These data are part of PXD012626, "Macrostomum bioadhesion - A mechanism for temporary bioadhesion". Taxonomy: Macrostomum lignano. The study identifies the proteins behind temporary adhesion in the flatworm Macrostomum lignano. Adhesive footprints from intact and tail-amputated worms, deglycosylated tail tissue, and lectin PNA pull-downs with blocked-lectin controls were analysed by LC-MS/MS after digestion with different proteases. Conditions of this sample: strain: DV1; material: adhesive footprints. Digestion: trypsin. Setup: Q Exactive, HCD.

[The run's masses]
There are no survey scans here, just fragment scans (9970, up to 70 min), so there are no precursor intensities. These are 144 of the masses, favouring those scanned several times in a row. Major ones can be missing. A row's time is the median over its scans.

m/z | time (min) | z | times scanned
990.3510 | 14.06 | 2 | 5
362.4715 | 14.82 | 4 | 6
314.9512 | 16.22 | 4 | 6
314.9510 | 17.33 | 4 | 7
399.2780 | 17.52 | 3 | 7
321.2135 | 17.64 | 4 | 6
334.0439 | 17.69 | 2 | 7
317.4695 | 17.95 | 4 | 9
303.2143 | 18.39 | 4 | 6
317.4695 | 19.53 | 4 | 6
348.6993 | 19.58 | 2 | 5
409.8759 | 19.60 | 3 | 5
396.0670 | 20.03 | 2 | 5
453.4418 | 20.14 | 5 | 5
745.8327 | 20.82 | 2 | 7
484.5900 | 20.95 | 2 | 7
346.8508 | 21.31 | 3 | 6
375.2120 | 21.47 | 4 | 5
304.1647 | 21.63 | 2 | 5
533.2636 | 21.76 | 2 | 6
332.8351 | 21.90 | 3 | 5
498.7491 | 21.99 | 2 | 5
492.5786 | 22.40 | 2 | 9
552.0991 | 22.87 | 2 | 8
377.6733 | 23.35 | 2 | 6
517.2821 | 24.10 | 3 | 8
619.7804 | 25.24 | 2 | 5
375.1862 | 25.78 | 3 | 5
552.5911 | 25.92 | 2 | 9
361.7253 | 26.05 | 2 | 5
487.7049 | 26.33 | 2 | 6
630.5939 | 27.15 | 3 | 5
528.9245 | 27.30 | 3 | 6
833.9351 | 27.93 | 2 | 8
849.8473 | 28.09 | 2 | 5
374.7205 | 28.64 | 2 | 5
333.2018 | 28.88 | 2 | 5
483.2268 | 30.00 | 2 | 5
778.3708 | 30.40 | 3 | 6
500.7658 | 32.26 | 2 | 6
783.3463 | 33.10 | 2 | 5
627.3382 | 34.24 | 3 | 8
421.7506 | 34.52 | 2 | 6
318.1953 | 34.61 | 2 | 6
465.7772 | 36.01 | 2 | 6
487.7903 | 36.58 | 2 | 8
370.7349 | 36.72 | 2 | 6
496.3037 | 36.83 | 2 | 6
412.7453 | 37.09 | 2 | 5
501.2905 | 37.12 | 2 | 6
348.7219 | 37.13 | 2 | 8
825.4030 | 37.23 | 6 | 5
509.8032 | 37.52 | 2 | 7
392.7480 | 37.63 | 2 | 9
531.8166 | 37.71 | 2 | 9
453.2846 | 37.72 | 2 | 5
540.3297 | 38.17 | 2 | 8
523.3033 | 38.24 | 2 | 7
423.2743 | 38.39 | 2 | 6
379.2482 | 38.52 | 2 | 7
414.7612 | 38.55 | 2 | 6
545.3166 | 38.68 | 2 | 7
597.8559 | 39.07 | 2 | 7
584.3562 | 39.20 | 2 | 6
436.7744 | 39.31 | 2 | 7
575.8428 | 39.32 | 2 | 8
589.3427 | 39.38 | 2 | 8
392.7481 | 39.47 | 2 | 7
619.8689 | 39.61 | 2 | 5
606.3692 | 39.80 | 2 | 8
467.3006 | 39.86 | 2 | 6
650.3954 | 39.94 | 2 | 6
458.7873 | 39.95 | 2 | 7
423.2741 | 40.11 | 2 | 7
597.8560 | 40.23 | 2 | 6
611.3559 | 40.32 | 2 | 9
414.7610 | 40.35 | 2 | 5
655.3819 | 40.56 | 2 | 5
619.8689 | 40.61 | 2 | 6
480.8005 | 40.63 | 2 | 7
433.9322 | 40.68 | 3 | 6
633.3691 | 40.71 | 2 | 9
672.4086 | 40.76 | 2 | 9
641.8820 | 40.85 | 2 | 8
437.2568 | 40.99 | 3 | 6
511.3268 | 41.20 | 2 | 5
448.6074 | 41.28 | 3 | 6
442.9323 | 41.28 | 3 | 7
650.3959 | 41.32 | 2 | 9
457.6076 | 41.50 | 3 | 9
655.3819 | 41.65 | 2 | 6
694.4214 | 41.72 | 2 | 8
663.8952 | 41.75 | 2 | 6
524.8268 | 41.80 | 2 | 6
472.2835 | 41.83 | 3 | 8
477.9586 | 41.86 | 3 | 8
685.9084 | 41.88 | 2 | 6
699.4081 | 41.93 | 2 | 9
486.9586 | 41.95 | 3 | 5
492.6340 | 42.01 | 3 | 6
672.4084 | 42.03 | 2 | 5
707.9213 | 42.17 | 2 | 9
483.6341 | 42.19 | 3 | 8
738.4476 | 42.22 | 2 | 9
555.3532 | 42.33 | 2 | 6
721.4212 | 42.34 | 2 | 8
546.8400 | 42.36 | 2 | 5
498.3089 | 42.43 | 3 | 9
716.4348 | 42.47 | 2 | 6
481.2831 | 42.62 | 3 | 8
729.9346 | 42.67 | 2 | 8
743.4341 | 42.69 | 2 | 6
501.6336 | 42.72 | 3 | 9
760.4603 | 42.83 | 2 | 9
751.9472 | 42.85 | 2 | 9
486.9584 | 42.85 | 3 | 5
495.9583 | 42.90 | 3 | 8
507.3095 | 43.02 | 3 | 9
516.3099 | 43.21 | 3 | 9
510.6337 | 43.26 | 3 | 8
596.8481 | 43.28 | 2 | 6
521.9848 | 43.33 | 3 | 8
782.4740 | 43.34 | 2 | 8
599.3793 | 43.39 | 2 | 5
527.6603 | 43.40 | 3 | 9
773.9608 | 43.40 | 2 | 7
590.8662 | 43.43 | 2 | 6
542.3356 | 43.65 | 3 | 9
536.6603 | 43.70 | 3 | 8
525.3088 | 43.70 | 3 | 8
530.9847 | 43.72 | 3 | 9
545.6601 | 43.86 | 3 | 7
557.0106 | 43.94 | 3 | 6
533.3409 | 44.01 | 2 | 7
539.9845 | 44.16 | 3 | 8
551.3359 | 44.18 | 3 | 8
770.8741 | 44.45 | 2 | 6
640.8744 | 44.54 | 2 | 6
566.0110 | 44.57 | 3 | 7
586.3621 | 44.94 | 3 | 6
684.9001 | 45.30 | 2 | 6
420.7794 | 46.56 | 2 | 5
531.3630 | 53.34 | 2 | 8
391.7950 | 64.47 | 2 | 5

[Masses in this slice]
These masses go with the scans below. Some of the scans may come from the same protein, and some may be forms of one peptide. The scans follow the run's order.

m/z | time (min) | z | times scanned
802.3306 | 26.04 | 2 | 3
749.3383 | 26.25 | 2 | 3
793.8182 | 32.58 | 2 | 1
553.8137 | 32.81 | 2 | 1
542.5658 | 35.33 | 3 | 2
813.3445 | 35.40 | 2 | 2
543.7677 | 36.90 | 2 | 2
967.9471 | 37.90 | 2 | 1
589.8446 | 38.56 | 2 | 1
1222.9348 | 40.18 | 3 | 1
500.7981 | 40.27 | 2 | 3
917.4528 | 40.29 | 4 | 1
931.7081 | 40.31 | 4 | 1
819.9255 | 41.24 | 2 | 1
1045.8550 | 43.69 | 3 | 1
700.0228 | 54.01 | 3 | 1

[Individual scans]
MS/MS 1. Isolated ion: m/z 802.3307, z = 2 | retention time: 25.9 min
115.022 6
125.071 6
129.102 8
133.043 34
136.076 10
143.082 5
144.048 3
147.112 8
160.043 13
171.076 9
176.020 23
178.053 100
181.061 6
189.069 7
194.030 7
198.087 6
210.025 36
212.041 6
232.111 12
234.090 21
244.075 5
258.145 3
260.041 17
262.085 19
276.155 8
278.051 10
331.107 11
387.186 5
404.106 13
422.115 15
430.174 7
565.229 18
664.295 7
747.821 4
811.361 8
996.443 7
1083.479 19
Call: C(cam)TC(cam)VSGQFVC(cam)EEK
Certainty: high, 99%
Ion assignments: y1-18 at 129.102 | a1 at 133.043 | y1 at 147.112 | a2 at 234.090 | b2-18 at 244.075 | y2-18 at 258.145 | b2 at 262.085 | y2 at 276.155 | y3-18 at 387.186 | b3-18 at 404.106 | b3 at 422.115 | y4 at 565.229 | y5 at 664.295 | y6 at 811.361 | y8 at 996.443 | y9 at 1083.479

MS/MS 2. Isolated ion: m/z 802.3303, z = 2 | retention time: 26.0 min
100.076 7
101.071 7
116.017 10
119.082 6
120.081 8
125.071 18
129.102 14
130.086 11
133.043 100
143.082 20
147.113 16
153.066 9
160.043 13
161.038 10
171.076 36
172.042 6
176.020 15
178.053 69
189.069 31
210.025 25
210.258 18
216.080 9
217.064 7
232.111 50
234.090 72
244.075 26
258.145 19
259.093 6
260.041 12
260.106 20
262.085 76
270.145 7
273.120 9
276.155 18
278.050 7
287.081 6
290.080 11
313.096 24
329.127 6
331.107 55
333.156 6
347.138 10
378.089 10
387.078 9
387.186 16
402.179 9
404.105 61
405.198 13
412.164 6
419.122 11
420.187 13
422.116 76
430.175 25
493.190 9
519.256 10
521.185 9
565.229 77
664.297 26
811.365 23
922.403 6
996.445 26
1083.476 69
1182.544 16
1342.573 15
The same precursor as scan 1 and at about the same time. Shared peaks include that scan's b3, y1, y2, y4, y5, y6, y8 and y9.
Call: C(cam)TC(cam)VSGQFVC(cam)EEK
Certainty: high, 99%
Ion assignments: immonium Q at 101.071 | immonium F at 120.081 | y1-18 at 129.102 | y1-17 at 130.086 | a1 at 133.043 | y1 at 147.113 | int. C(cam)V-28 at 232.111 | a2 at 234.090 | b2-18 at 244.075 | y2-18 at 258.145 | int. EE at 259.093 | int. C(cam)V at 260.106 | b2 at 262.085 | int. SGQ at 273.120 | y2 at 276.155 | int. C(cam)E at 290.080 | int. C(cam)VS-18 at 329.127 | int. GQF at 333.156 | int. C(cam)VS at 347.138 | y3-18 at 387.186 | b3-18 at 404.105 | y3 at 405.198 | int. C(cam)EE at 419.122 | int. SGQF at 420.187 | b3 at 422.116 | a4 at 493.190 | b4 at 521.185 | y4 at 565.229 | y5 at 664.297 | y6 at 811.365 | y7-17 at 922.403 | y8 at 996.445 | y9 at 1083.476 | y10 at 1182.544 | y11 at 1342.573

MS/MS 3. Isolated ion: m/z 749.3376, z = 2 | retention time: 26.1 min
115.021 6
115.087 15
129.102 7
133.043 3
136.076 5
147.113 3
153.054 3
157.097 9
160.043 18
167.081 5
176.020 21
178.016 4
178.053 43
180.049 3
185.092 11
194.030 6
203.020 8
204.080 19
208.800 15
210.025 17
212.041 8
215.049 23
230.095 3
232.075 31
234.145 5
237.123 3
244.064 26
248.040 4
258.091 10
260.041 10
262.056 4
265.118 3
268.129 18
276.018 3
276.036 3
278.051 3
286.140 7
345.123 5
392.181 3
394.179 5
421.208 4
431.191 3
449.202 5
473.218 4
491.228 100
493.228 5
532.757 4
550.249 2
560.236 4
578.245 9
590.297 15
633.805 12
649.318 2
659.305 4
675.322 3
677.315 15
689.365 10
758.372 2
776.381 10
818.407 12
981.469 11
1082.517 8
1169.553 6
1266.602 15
Call: AC(cam)PSTYEVVPC(cam)SK
Certainty: high, 99%
Ion assignments: y1-18 at 129.102 | immonium C(cam) at 133.043 | immonium Y at 136.076 | y1 at 147.113 | a2 at 204.080 | b2 at 232.075 | y2 at 234.145 | int. PST-18 at 268.129 | int. PST at 286.140 | int. C(cam)PS at 345.123 | int. YEV at 392.181 | y3 at 394.179 | int. PSTY at 449.202 | y4-18 at 473.218 | y4 at 491.228 | int. TYEV at 493.228 | y9-18(2+) at 532.757 | int. PSTYE at 578.245 | y5 at 590.297 | y11(2+) at 633.805 | int. PSTYEV at 677.315 | y6 at 689.365 | y7 at 818.407 | y8 at 981.469 | y9 at 1082.517 | y10 at 1169.553 | y11 at 1266.602

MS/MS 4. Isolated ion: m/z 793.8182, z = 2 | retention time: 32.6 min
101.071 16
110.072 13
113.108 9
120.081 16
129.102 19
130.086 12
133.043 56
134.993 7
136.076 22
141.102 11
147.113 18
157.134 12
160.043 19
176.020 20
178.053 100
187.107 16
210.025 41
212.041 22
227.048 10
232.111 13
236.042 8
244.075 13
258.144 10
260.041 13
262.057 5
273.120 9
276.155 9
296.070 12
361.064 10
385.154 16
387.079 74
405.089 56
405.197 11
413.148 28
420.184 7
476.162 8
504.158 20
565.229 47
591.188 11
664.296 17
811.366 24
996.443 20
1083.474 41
Relative to scan 2, this peptide measures about 17.02 Da lighter. The peaks in common include scan 2's y1, y2, y3, y4, y5, y6, y8 and y9. Shifted by that mass: scan 2's b3 to 405.089, b4 to 504.158.
Call: C(pyrocam)TC(cam)VSGQFVC(cam)EEK
Certainty: medium, 75%
Ion assignments: immonium Q at 101.071 | immonium F at 120.081 | y1-18 at 129.102 | y1-17 at 130.086 | immonium C(cam) at 133.043 | y1 at 147.113 | int. VS at 187.107 | b2-18 at 227.048 | y2-18 at 258.144 | int. SGQ at 273.120 | y2 at 276.155 | b3-18 at 387.079 | b3 at 405.089 | y3 at 405.197 | int. SGQF at 420.184 | a4 at 476.162 | b4 at 504.158 | y4 at 565.229 | b5 at 591.188 | y5 at 664.296 | y6 at 811.366 | y8 at 996.443 | y9 at 1083.474

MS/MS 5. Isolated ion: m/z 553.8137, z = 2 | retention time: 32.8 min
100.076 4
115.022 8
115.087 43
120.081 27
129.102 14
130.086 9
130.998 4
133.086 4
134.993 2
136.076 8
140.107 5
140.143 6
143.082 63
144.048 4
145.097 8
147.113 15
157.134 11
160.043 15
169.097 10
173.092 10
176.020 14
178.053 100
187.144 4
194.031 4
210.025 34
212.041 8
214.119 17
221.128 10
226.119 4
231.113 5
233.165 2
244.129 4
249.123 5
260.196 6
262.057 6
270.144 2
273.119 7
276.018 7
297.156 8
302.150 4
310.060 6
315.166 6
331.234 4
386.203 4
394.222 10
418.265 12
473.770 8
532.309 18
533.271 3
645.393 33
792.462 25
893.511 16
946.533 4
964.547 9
Call: AAATFLNSAIK
Certainty: high, 99%
Ion assignments: a2 at 115.087 | immonium F at 120.081 | y1-18 at 129.102 | y1-17 at 130.086 | b2 at 143.082 | int. AT-28 at 145.097 | y1 at 147.113 | int. AT at 173.092 | b3 at 214.119 | int. TF-28 at 221.128 | int. AAT-18 at 226.119 | int. TF-18 at 231.113 | int. AAT at 244.129 | int. TF at 249.123 | y2 at 260.196 | int. NSA at 273.119 | b4-18 at 297.156 | b4 at 315.166 | y3 at 331.234 | int. LNSA at 386.203 | y4 at 418.265 | y9-18(2+) at 473.770 | y5 at 532.309 | y6 at 645.393 | y7 at 792.462 | y8 at 893.511 | y9-18 at 946.533 | y9 at 964.547

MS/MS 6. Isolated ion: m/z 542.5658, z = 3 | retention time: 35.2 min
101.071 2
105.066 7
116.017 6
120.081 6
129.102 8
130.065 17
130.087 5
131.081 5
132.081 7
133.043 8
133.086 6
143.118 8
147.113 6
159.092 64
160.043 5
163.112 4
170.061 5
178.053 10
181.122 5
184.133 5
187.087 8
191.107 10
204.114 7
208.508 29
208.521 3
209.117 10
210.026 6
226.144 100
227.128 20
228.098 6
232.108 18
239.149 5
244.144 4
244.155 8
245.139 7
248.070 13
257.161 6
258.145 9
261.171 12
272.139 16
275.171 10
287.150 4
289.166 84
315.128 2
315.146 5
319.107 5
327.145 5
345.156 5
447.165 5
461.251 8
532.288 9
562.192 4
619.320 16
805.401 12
Call: SC(cam)AQDC(cam)VWSAWQK
Certainty: high, 99%
Ion assignments: immonium Q at 101.071 | y1-18 at 129.102 | y1-17 at 130.087 | immonium C(cam) at 133.043 | y1 at 147.113 | immonium W at 159.092 | b2 at 248.070 | y2-18 at 257.161 | y2-17 at 258.145 | y2 at 275.171 | int. AQD at 315.128 | b3 at 319.107 | int. WSA-18 at 327.145 | int. WSA at 345.156 | b4 at 447.165 | y3 at 461.251 | y4 at 532.288 | b5 at 562.192 | y5 at 619.320 | y6 at 805.401

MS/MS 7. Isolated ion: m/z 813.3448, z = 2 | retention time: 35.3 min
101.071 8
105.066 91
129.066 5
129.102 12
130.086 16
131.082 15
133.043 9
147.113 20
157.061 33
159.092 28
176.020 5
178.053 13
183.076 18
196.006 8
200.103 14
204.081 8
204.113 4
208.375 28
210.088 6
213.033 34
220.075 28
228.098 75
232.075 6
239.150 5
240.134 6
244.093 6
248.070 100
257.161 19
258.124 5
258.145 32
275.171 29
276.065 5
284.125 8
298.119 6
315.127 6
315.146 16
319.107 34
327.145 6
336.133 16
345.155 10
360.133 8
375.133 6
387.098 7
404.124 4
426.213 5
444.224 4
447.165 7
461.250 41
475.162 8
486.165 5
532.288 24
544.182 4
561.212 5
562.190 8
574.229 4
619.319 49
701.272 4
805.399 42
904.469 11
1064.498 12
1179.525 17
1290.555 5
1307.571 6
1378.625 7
The same neutral mass as scan 6, at another charge and at about the same time. Recurring here: that scan's b4, b5, y1, y2, y3, y4, y5 and y6.
Call: SC(cam)AQDC(cam)VWSAWQK
Certainty: high, 99%
Ion assignments: immonium Q at 101.071 | y1-18 at 129.102 | y1-17 at 130.086 | immonium C(cam) at 133.043 | y1 at 147.113 | immonium W at 159.092 | int. AQ at 200.103 | int. C(cam)A-28 at 204.081 | a2 at 220.075 | int. C(cam)A at 232.075 | int. QD at 244.093 | b2 at 248.070 | y2-18 at 257.161 | int. AW at 258.124 | y2-17 at 258.145 | y2 at 275.171 | int. DC(cam) at 276.065 | int. AQD at 315.127 | int. WQ at 315.146 | b3 at 319.107 | int. WSA-18 at 327.145 | int. WSA at 345.155 | int. C(cam)AQ at 360.133 | int. DC(cam)V at 375.133 | int. QDC(cam) at 404.124 | y3-17 at 444.224 | b4 at 447.165 | y3 at 461.250 | int. C(cam)AQD at 475.162 | y4 at 532.288 | b5-18 at 544.182 | int. DC(cam)VW at 561.212 | b5 at 562.190 | y5 at 619.319 | y6 at 805.399 | y7 at 904.469 | y8 at 1064.498 | y9 at 1179.525 | y10-17 at 1290.555 | y10 at 1307.571 | y11 at 1378.625

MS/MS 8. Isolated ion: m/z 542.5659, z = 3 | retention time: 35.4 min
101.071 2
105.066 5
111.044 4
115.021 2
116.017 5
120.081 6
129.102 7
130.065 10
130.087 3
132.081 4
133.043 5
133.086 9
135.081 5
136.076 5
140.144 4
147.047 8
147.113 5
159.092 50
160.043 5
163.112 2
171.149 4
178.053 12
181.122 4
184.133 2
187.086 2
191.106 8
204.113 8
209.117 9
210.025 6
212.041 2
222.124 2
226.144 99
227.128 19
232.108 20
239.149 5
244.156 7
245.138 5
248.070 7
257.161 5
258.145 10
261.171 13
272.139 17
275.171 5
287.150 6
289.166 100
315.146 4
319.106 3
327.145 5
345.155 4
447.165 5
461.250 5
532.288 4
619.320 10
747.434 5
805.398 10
Same precursor as scan 6 and at about the same time. Shared peaks include scan 6's b3, b4, y1, y2, y3, y4, y5 and y6.
Call: SC(cam)AQDC(cam)VWSAWQK
Certainty: high, 99%
Ion assignments: immonium Q at 101.071 | y1-18 at 129.102 | y1-17 at 130.087 | immonium C(cam) at 133.043 | y1 at 147.113 | immonium W at 159.092 | b2 at 248.070 | y2-18 at 257.161 | y2-17 at 258.145 | y2 at 275.171 | b3 at 319.106 | int. WSA-18 at 327.145 | int. WSA at 345.155 | b4 at 447.165 | y3 at 461.250 | y4 at 532.288 | y5 at 619.320 | y6 at 805.398

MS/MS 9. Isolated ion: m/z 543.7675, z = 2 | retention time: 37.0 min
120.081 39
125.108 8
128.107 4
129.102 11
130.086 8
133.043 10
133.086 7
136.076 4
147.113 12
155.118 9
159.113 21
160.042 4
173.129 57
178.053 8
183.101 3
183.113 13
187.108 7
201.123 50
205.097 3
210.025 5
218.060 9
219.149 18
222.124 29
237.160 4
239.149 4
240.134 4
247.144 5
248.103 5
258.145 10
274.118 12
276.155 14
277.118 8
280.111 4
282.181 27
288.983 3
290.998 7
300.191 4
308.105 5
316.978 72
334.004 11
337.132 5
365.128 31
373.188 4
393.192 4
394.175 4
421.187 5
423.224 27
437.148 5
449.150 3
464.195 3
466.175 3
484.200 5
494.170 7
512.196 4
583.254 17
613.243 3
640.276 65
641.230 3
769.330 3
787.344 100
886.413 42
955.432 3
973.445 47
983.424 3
Call: LSVFGC(cam)FEK
Certainty: high, 99%
Ion assignments: immonium F at 120.081 | y1-18 at 129.102 | y1-17 at 130.086 | immonium C(cam) at 133.043 | y1 at 147.113 | int. SV-28 at 159.113 | a2 at 173.129 | b2-18 at 183.113 | int. SV at 187.108 | b2 at 201.123 | int. FG at 205.097 | int. GC(cam) at 218.060 | int. VF-28 at 219.149 | int. VF at 247.144 | y2-18 at 258.145 | y2 at 276.155 | int. FE at 277.118 | int. C(cam)F-28 at 280.111 | b3-18 at 282.181 | b3 at 300.191 | int. C(cam)F at 308.105 | int. FGC(cam) at 365.128 | y6(2+) at 394.175 | y3 at 423.224 | int. C(cam)FE at 437.148 | int. VFGC(cam) at 464.195 | int. GC(cam)FE at 494.170 | int. FGC(cam)F at 512.196 | y4 at 583.254 | y5 at 640.276 | y6-18 at 769.330 | y6 at 787.344 | y7 at 886.413 | y8-18 at 955.432 | y8 at 973.445

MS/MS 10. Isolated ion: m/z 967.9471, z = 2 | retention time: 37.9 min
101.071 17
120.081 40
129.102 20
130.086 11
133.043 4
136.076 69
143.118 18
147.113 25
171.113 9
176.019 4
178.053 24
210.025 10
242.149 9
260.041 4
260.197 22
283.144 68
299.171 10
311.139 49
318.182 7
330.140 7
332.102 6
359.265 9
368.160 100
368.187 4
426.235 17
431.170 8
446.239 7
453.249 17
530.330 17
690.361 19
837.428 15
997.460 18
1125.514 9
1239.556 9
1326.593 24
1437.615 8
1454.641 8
Call: YFGLQSNQC(cam)FC(cam)GNVLK
Certainty: high, 99%
Ion assignments: immonium Q at 101.071 | immonium F at 120.081 | y1-18 at 129.102 | y1-17 at 130.086 | immonium C(cam) at 133.043 | immonium Y at 136.076 | int. GL-28 at 143.118 | y1 at 147.113 | int. GL at 171.113 | int. LQ at 242.149 | y2 at 260.197 | a2 at 283.144 | int. GLQ at 299.171 | b2 at 311.139 | int. FGL at 318.182 | int. QSN at 330.140 | int. C(cam)GN at 332.102 | y3 at 359.265 | b3 at 368.160 | int. C(cam)GNV at 431.170 | int. FGLQ at 446.239 | y5 at 530.330 | y6 at 690.361 | y7 at 837.428 | y8 at 997.460 | y9 at 1125.514 | y10 at 1239.556 | y11 at 1326.593 | y12-17 at 1437.615 | y12 at 1454.641

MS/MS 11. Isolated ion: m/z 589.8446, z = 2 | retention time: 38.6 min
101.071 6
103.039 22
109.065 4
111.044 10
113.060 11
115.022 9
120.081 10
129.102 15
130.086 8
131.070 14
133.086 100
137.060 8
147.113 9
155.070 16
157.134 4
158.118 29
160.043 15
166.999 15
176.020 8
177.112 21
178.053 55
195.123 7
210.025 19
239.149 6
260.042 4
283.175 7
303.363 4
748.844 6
Call: unidentified

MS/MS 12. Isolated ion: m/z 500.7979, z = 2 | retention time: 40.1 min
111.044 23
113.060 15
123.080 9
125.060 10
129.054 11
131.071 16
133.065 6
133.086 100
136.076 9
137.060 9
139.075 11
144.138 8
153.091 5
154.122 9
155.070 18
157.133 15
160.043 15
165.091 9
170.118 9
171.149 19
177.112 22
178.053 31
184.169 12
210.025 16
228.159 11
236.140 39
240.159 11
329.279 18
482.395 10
Call: unknown

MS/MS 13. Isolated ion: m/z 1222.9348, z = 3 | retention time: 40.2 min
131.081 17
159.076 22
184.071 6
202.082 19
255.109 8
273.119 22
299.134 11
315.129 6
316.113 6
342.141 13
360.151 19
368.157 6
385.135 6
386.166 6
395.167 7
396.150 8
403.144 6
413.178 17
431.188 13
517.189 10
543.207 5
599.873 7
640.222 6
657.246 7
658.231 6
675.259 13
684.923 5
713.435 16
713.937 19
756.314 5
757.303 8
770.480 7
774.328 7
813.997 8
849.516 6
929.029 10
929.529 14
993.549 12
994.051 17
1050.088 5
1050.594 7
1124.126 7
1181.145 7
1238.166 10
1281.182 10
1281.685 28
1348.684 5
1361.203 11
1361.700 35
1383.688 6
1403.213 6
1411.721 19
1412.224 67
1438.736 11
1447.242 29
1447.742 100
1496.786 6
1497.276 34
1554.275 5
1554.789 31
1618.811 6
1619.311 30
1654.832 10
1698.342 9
Call: SANSAEDVATC(cam)SNNFIEC(cam)ASIGGLGLQTNRIRIK
Certainty: fairly high, 90%
Ion assignments: a2 at 131.081 | b2 at 159.076 | b3-18 at 255.109 | b3 at 273.119 | int. AED at 316.113 | b4-18 at 342.141 | b4 at 360.151 | int. SAED at 403.144 | b5-18 at 413.178 | b5 at 431.188 | b6-17 at 543.207 | y10(2+) at 599.873 | b7-18 at 657.246 | b7-17 at 658.231 | b7 at 675.259 | y12(2+) at 684.923 | y13(2+) at 713.435 | y13(2+) 13C at 713.937 | b8-18 at 756.314 | b8-17 at 757.303 | b8 at 774.328 | y17(2+) at 929.029 | y17(2+) 13C at 929.529 | y18(2+) at 993.549 | y18(2+) 13C at 994.051 | y19(2+) at 1050.088 | y19(2+) 13C at 1050.594 | y23(2+) at 1281.182 | y23(2+) 13C at 1281.685 | y24(2+) at 1361.203 | y24(2+) 13C at 1361.700 | y25-17(2+) at 1403.213 | y25(2+) at 1411.721 | y26-17(2+) at 1438.736 | y26(2+) at 1447.242 | y27(2+) at 1496.786 | y28(2+) at 1554.275 | y29(2+) at 1618.811

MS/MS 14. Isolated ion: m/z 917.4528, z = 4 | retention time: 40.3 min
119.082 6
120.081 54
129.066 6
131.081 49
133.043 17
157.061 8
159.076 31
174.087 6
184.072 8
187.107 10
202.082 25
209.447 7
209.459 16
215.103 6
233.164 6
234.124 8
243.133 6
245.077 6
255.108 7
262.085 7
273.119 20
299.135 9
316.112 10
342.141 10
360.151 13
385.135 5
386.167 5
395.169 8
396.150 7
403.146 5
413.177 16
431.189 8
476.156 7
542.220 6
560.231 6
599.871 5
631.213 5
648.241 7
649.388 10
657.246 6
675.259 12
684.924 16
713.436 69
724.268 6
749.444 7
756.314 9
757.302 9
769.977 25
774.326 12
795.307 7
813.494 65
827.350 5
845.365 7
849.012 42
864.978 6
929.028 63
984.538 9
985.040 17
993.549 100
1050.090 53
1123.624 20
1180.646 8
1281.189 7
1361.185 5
Same neutral mass as scan 13, at another charge and at about the same time. Recurring here: scan 13's b8, y10(2+), y12(2+), y13(2+), y17(2+), y18(2+), y19(2+) and y23(2+).
Call: SANSAEDVATC(cam)SNNFIEC(cam)ASIGGLGLQTNRIRIK
Certainty: high, 99%
Ion assignments: immonium F at 120.081 | a2 at 131.081 | immonium C(cam) at 133.043 | b2 at 159.076 | int. NS-28 at 174.087 | int. NS-18 at 184.072 | int. DV-28 at 187.107 | int. NS at 202.082 | int. DV at 215.103 | int. IE at 243.133 | int. ED at 245.077 | b3-18 at 255.108 | int. TC(cam) at 262.085 | b3 at 273.119 | int. AED at 316.112 | b4-18 at 342.141 | b4 at 360.151 | int. SAED at 403.146 | b5-18 at 413.177 | b5 at 431.189 | int. C(cam)SNN at 476.156 | b6-18 at 542.220 | b6 at 560.231 | y10(2+) at 599.871 | b7-18 at 657.246 | b7 at 675.259 | y12(2+) at 684.924 | y13(2+) at 713.436 | b8-18 at 756.314 | b8-17 at 757.302 | y14(2+) at 769.977 | b8 at 774.326 | y15(2+) at 813.494 | b9-18 at 827.350 | b9 at 845.365 | y16(2+) at 849.012 | y17(2+) at 929.028 | y18-18(2+) at 984.538 | y18-17(2+) at 985.040 | y18(2+) at 993.549 | y19(2+) at 1050.090 | y20(2+) at 1123.624 | y21(2+) at 1180.646 | y23(2+) at 1281.189

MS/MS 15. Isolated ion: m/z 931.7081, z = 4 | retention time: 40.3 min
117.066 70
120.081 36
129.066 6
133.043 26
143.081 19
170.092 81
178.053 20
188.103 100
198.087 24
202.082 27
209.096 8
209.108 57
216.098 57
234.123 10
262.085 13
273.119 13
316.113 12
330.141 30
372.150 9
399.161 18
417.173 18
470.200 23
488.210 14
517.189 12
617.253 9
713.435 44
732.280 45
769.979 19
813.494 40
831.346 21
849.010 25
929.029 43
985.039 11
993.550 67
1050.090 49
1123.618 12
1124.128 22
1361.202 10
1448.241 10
Call: (cam)-SANSAEDVATC(cam)SNNFIEC(cam)ASIGGLGLQTNRIRIK
Certainty: low, 40%
Ion assignments: a1 at 117.066 | immonium F at 120.081 | immonium C(cam) at 133.043 | a2 at 188.103 | b2-18 at 198.087 | int. NS at 202.082 | b2 at 216.098 | int. TC(cam) at 262.085 | int. ANS at 273.119 | int. AED at 316.113 | b3 at 330.141 | b4-18 at 399.161 | b4 at 417.173 | b5-18 at 470.200 | b5 at 488.210 | b6 at 617.253 | y13(2+) at 713.435 | b7 at 732.280 | y14(2+) at 769.979 | y15(2+) at 813.494 | b8 at 831.346 | y16(2+) at 849.010 | y17(2+) at 929.029 | y18-17(2+) at 985.039 | y18(2+) at 993.550 | y19(2+) at 1050.090 | y20(2+) at 1123.618 | y20(2+) 13C at 1124.128 | y24(2+) at 1361.202

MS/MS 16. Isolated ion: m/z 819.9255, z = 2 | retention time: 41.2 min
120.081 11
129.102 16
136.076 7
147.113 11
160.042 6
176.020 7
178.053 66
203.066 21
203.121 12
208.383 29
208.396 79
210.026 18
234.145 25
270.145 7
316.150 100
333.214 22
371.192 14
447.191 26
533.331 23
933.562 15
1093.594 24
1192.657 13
Call: SDLMVC(cam)LSTVSIVSK
Certainty: high, 99%
Ion assignments: y1-18 at 129.102 | y1 at 147.113 | b2 at 203.066 | y2 at 234.145 | b3 at 316.150 | y3 at 333.214 | b4 at 447.191 | y5 at 533.331 | y9 at 933.562 | y10 at 1093.594 | y11 at 1192.657

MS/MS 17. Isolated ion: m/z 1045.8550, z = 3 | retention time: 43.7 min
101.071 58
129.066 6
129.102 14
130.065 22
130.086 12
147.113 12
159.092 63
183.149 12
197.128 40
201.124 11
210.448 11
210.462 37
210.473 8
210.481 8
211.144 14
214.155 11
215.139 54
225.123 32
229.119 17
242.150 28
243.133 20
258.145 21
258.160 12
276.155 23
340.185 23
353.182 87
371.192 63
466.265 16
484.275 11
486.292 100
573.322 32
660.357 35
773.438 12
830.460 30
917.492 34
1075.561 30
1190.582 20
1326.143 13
Call: ELQLSESYPRDVWVELDGTSGLSSPLEK as its M+1 isotope
Certainty: fairly high, 90%
Ion assignments: immonium Q at 101.071 | y1-18 at 129.102 | y1-17 at 130.086 | y1 at 147.113 | immonium W at 159.092 | int. PL-28 at 183.149 | int. LS at 201.124 | int. PL at 211.144 | int. LQ-28 at 214.155 | a2 at 215.139 | b2-18 at 225.123 | int. VE at 229.119 | int. LQ at 242.150 | b2 at 243.133 | y2-18 at 258.145 | y2 at 276.155 | int. PLE at 340.185 | b3-18 at 353.182 | b3 at 371.192 | b4-18 at 466.265 | b4 at 484.275 | y4 at 486.292 | y5 at 573.322 | y6 at 660.357 | y7 at 773.438 | y8 at 830.460 | y9 at 917.492 | y11 at 1075.561 | y12 at 1190.582 | y24(2+) at 1326.143

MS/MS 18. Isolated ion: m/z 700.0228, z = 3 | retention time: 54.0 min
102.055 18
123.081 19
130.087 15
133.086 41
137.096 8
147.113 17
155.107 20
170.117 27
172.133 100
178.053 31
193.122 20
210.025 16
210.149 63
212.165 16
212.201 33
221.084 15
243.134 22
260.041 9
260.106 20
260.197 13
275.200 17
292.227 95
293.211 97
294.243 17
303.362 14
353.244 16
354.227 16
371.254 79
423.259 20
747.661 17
Call: unknown

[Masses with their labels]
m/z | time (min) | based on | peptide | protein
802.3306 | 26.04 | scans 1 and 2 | C(cam)TC(cam)VSGQFVC(cam)EEK | SCO-spondin (A0A267FNX5)
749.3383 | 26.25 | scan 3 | AC(cam)PSTYEVVPC(cam)SK | SCO-spondin (A0A267FNX5)
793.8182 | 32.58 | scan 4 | C(pyrocam)TC(cam)VSGQFVC(cam)EEK (uncertain) | SCO-spondin (A0A267FNX5), if the peptide is right
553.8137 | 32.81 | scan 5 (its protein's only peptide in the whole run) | AAATFLNSAIK | Amine oxidase (A0A1I8H7U4) (rests on one peptide)
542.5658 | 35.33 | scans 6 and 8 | SC(cam)AQDC(cam)VWSAWQK | SCO-spondin (A0A267FNX5)
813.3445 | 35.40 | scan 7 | SC(cam)AQDC(cam)VWSAWQK | SCO-spondin (A0A267FNX5)
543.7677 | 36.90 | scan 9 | LSVFGC(cam)FEK | SCO-spondin (A0A267FNX5)
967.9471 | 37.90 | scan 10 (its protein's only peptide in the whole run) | YFGLQSNQC(cam)FC(cam)GNVLK | WSC domain-containing protein (A0A267F8E5) (rests on one peptide)
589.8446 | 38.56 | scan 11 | unlabelled | -
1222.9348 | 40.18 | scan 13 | SANSAEDVATC(cam)SNNFIEC(cam)ASIGGLGLQTNRIRIK | SCO-spondin (A0A267FNX5)
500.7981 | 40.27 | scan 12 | unlabelled | -
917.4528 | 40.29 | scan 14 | SANSAEDVATC(cam)SNNFIEC(cam)ASIGGLGLQTNRIRIK | SCO-spondin (A0A267FNX5)
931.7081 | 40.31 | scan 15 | (cam)-SANSAEDVATC(cam)SNNFIEC(cam)ASIGGLGLQTNRIRIK (only a guess) | SCO-spondin (A0A267FNX5), if the peptide is right
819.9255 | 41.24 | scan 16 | SDLMVC(cam)LSTVSIVSK | SCO-spondin (A0A267FNX5)
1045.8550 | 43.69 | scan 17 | ELQLSESYPRDVWVELDGTSGLSSPLEK as its M+1 isotope | SCO-spondin (A0A267FNX5)
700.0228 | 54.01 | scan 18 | unlabelled | -

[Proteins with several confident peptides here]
- Scans 1, 2, 3, 6, 7, 8, 9, 13, 14, 16 and 17: 7 peptides of SCO-spondin (BOX15_Mlig000138g1, A0A267FNX5). These scans cover residues 1902-1935, 2254-2262, 2698-2712, 4161-4188, 4632-4644 and 4792-4817 of its 5093 residues. Scans 4 and 15 may belong here too.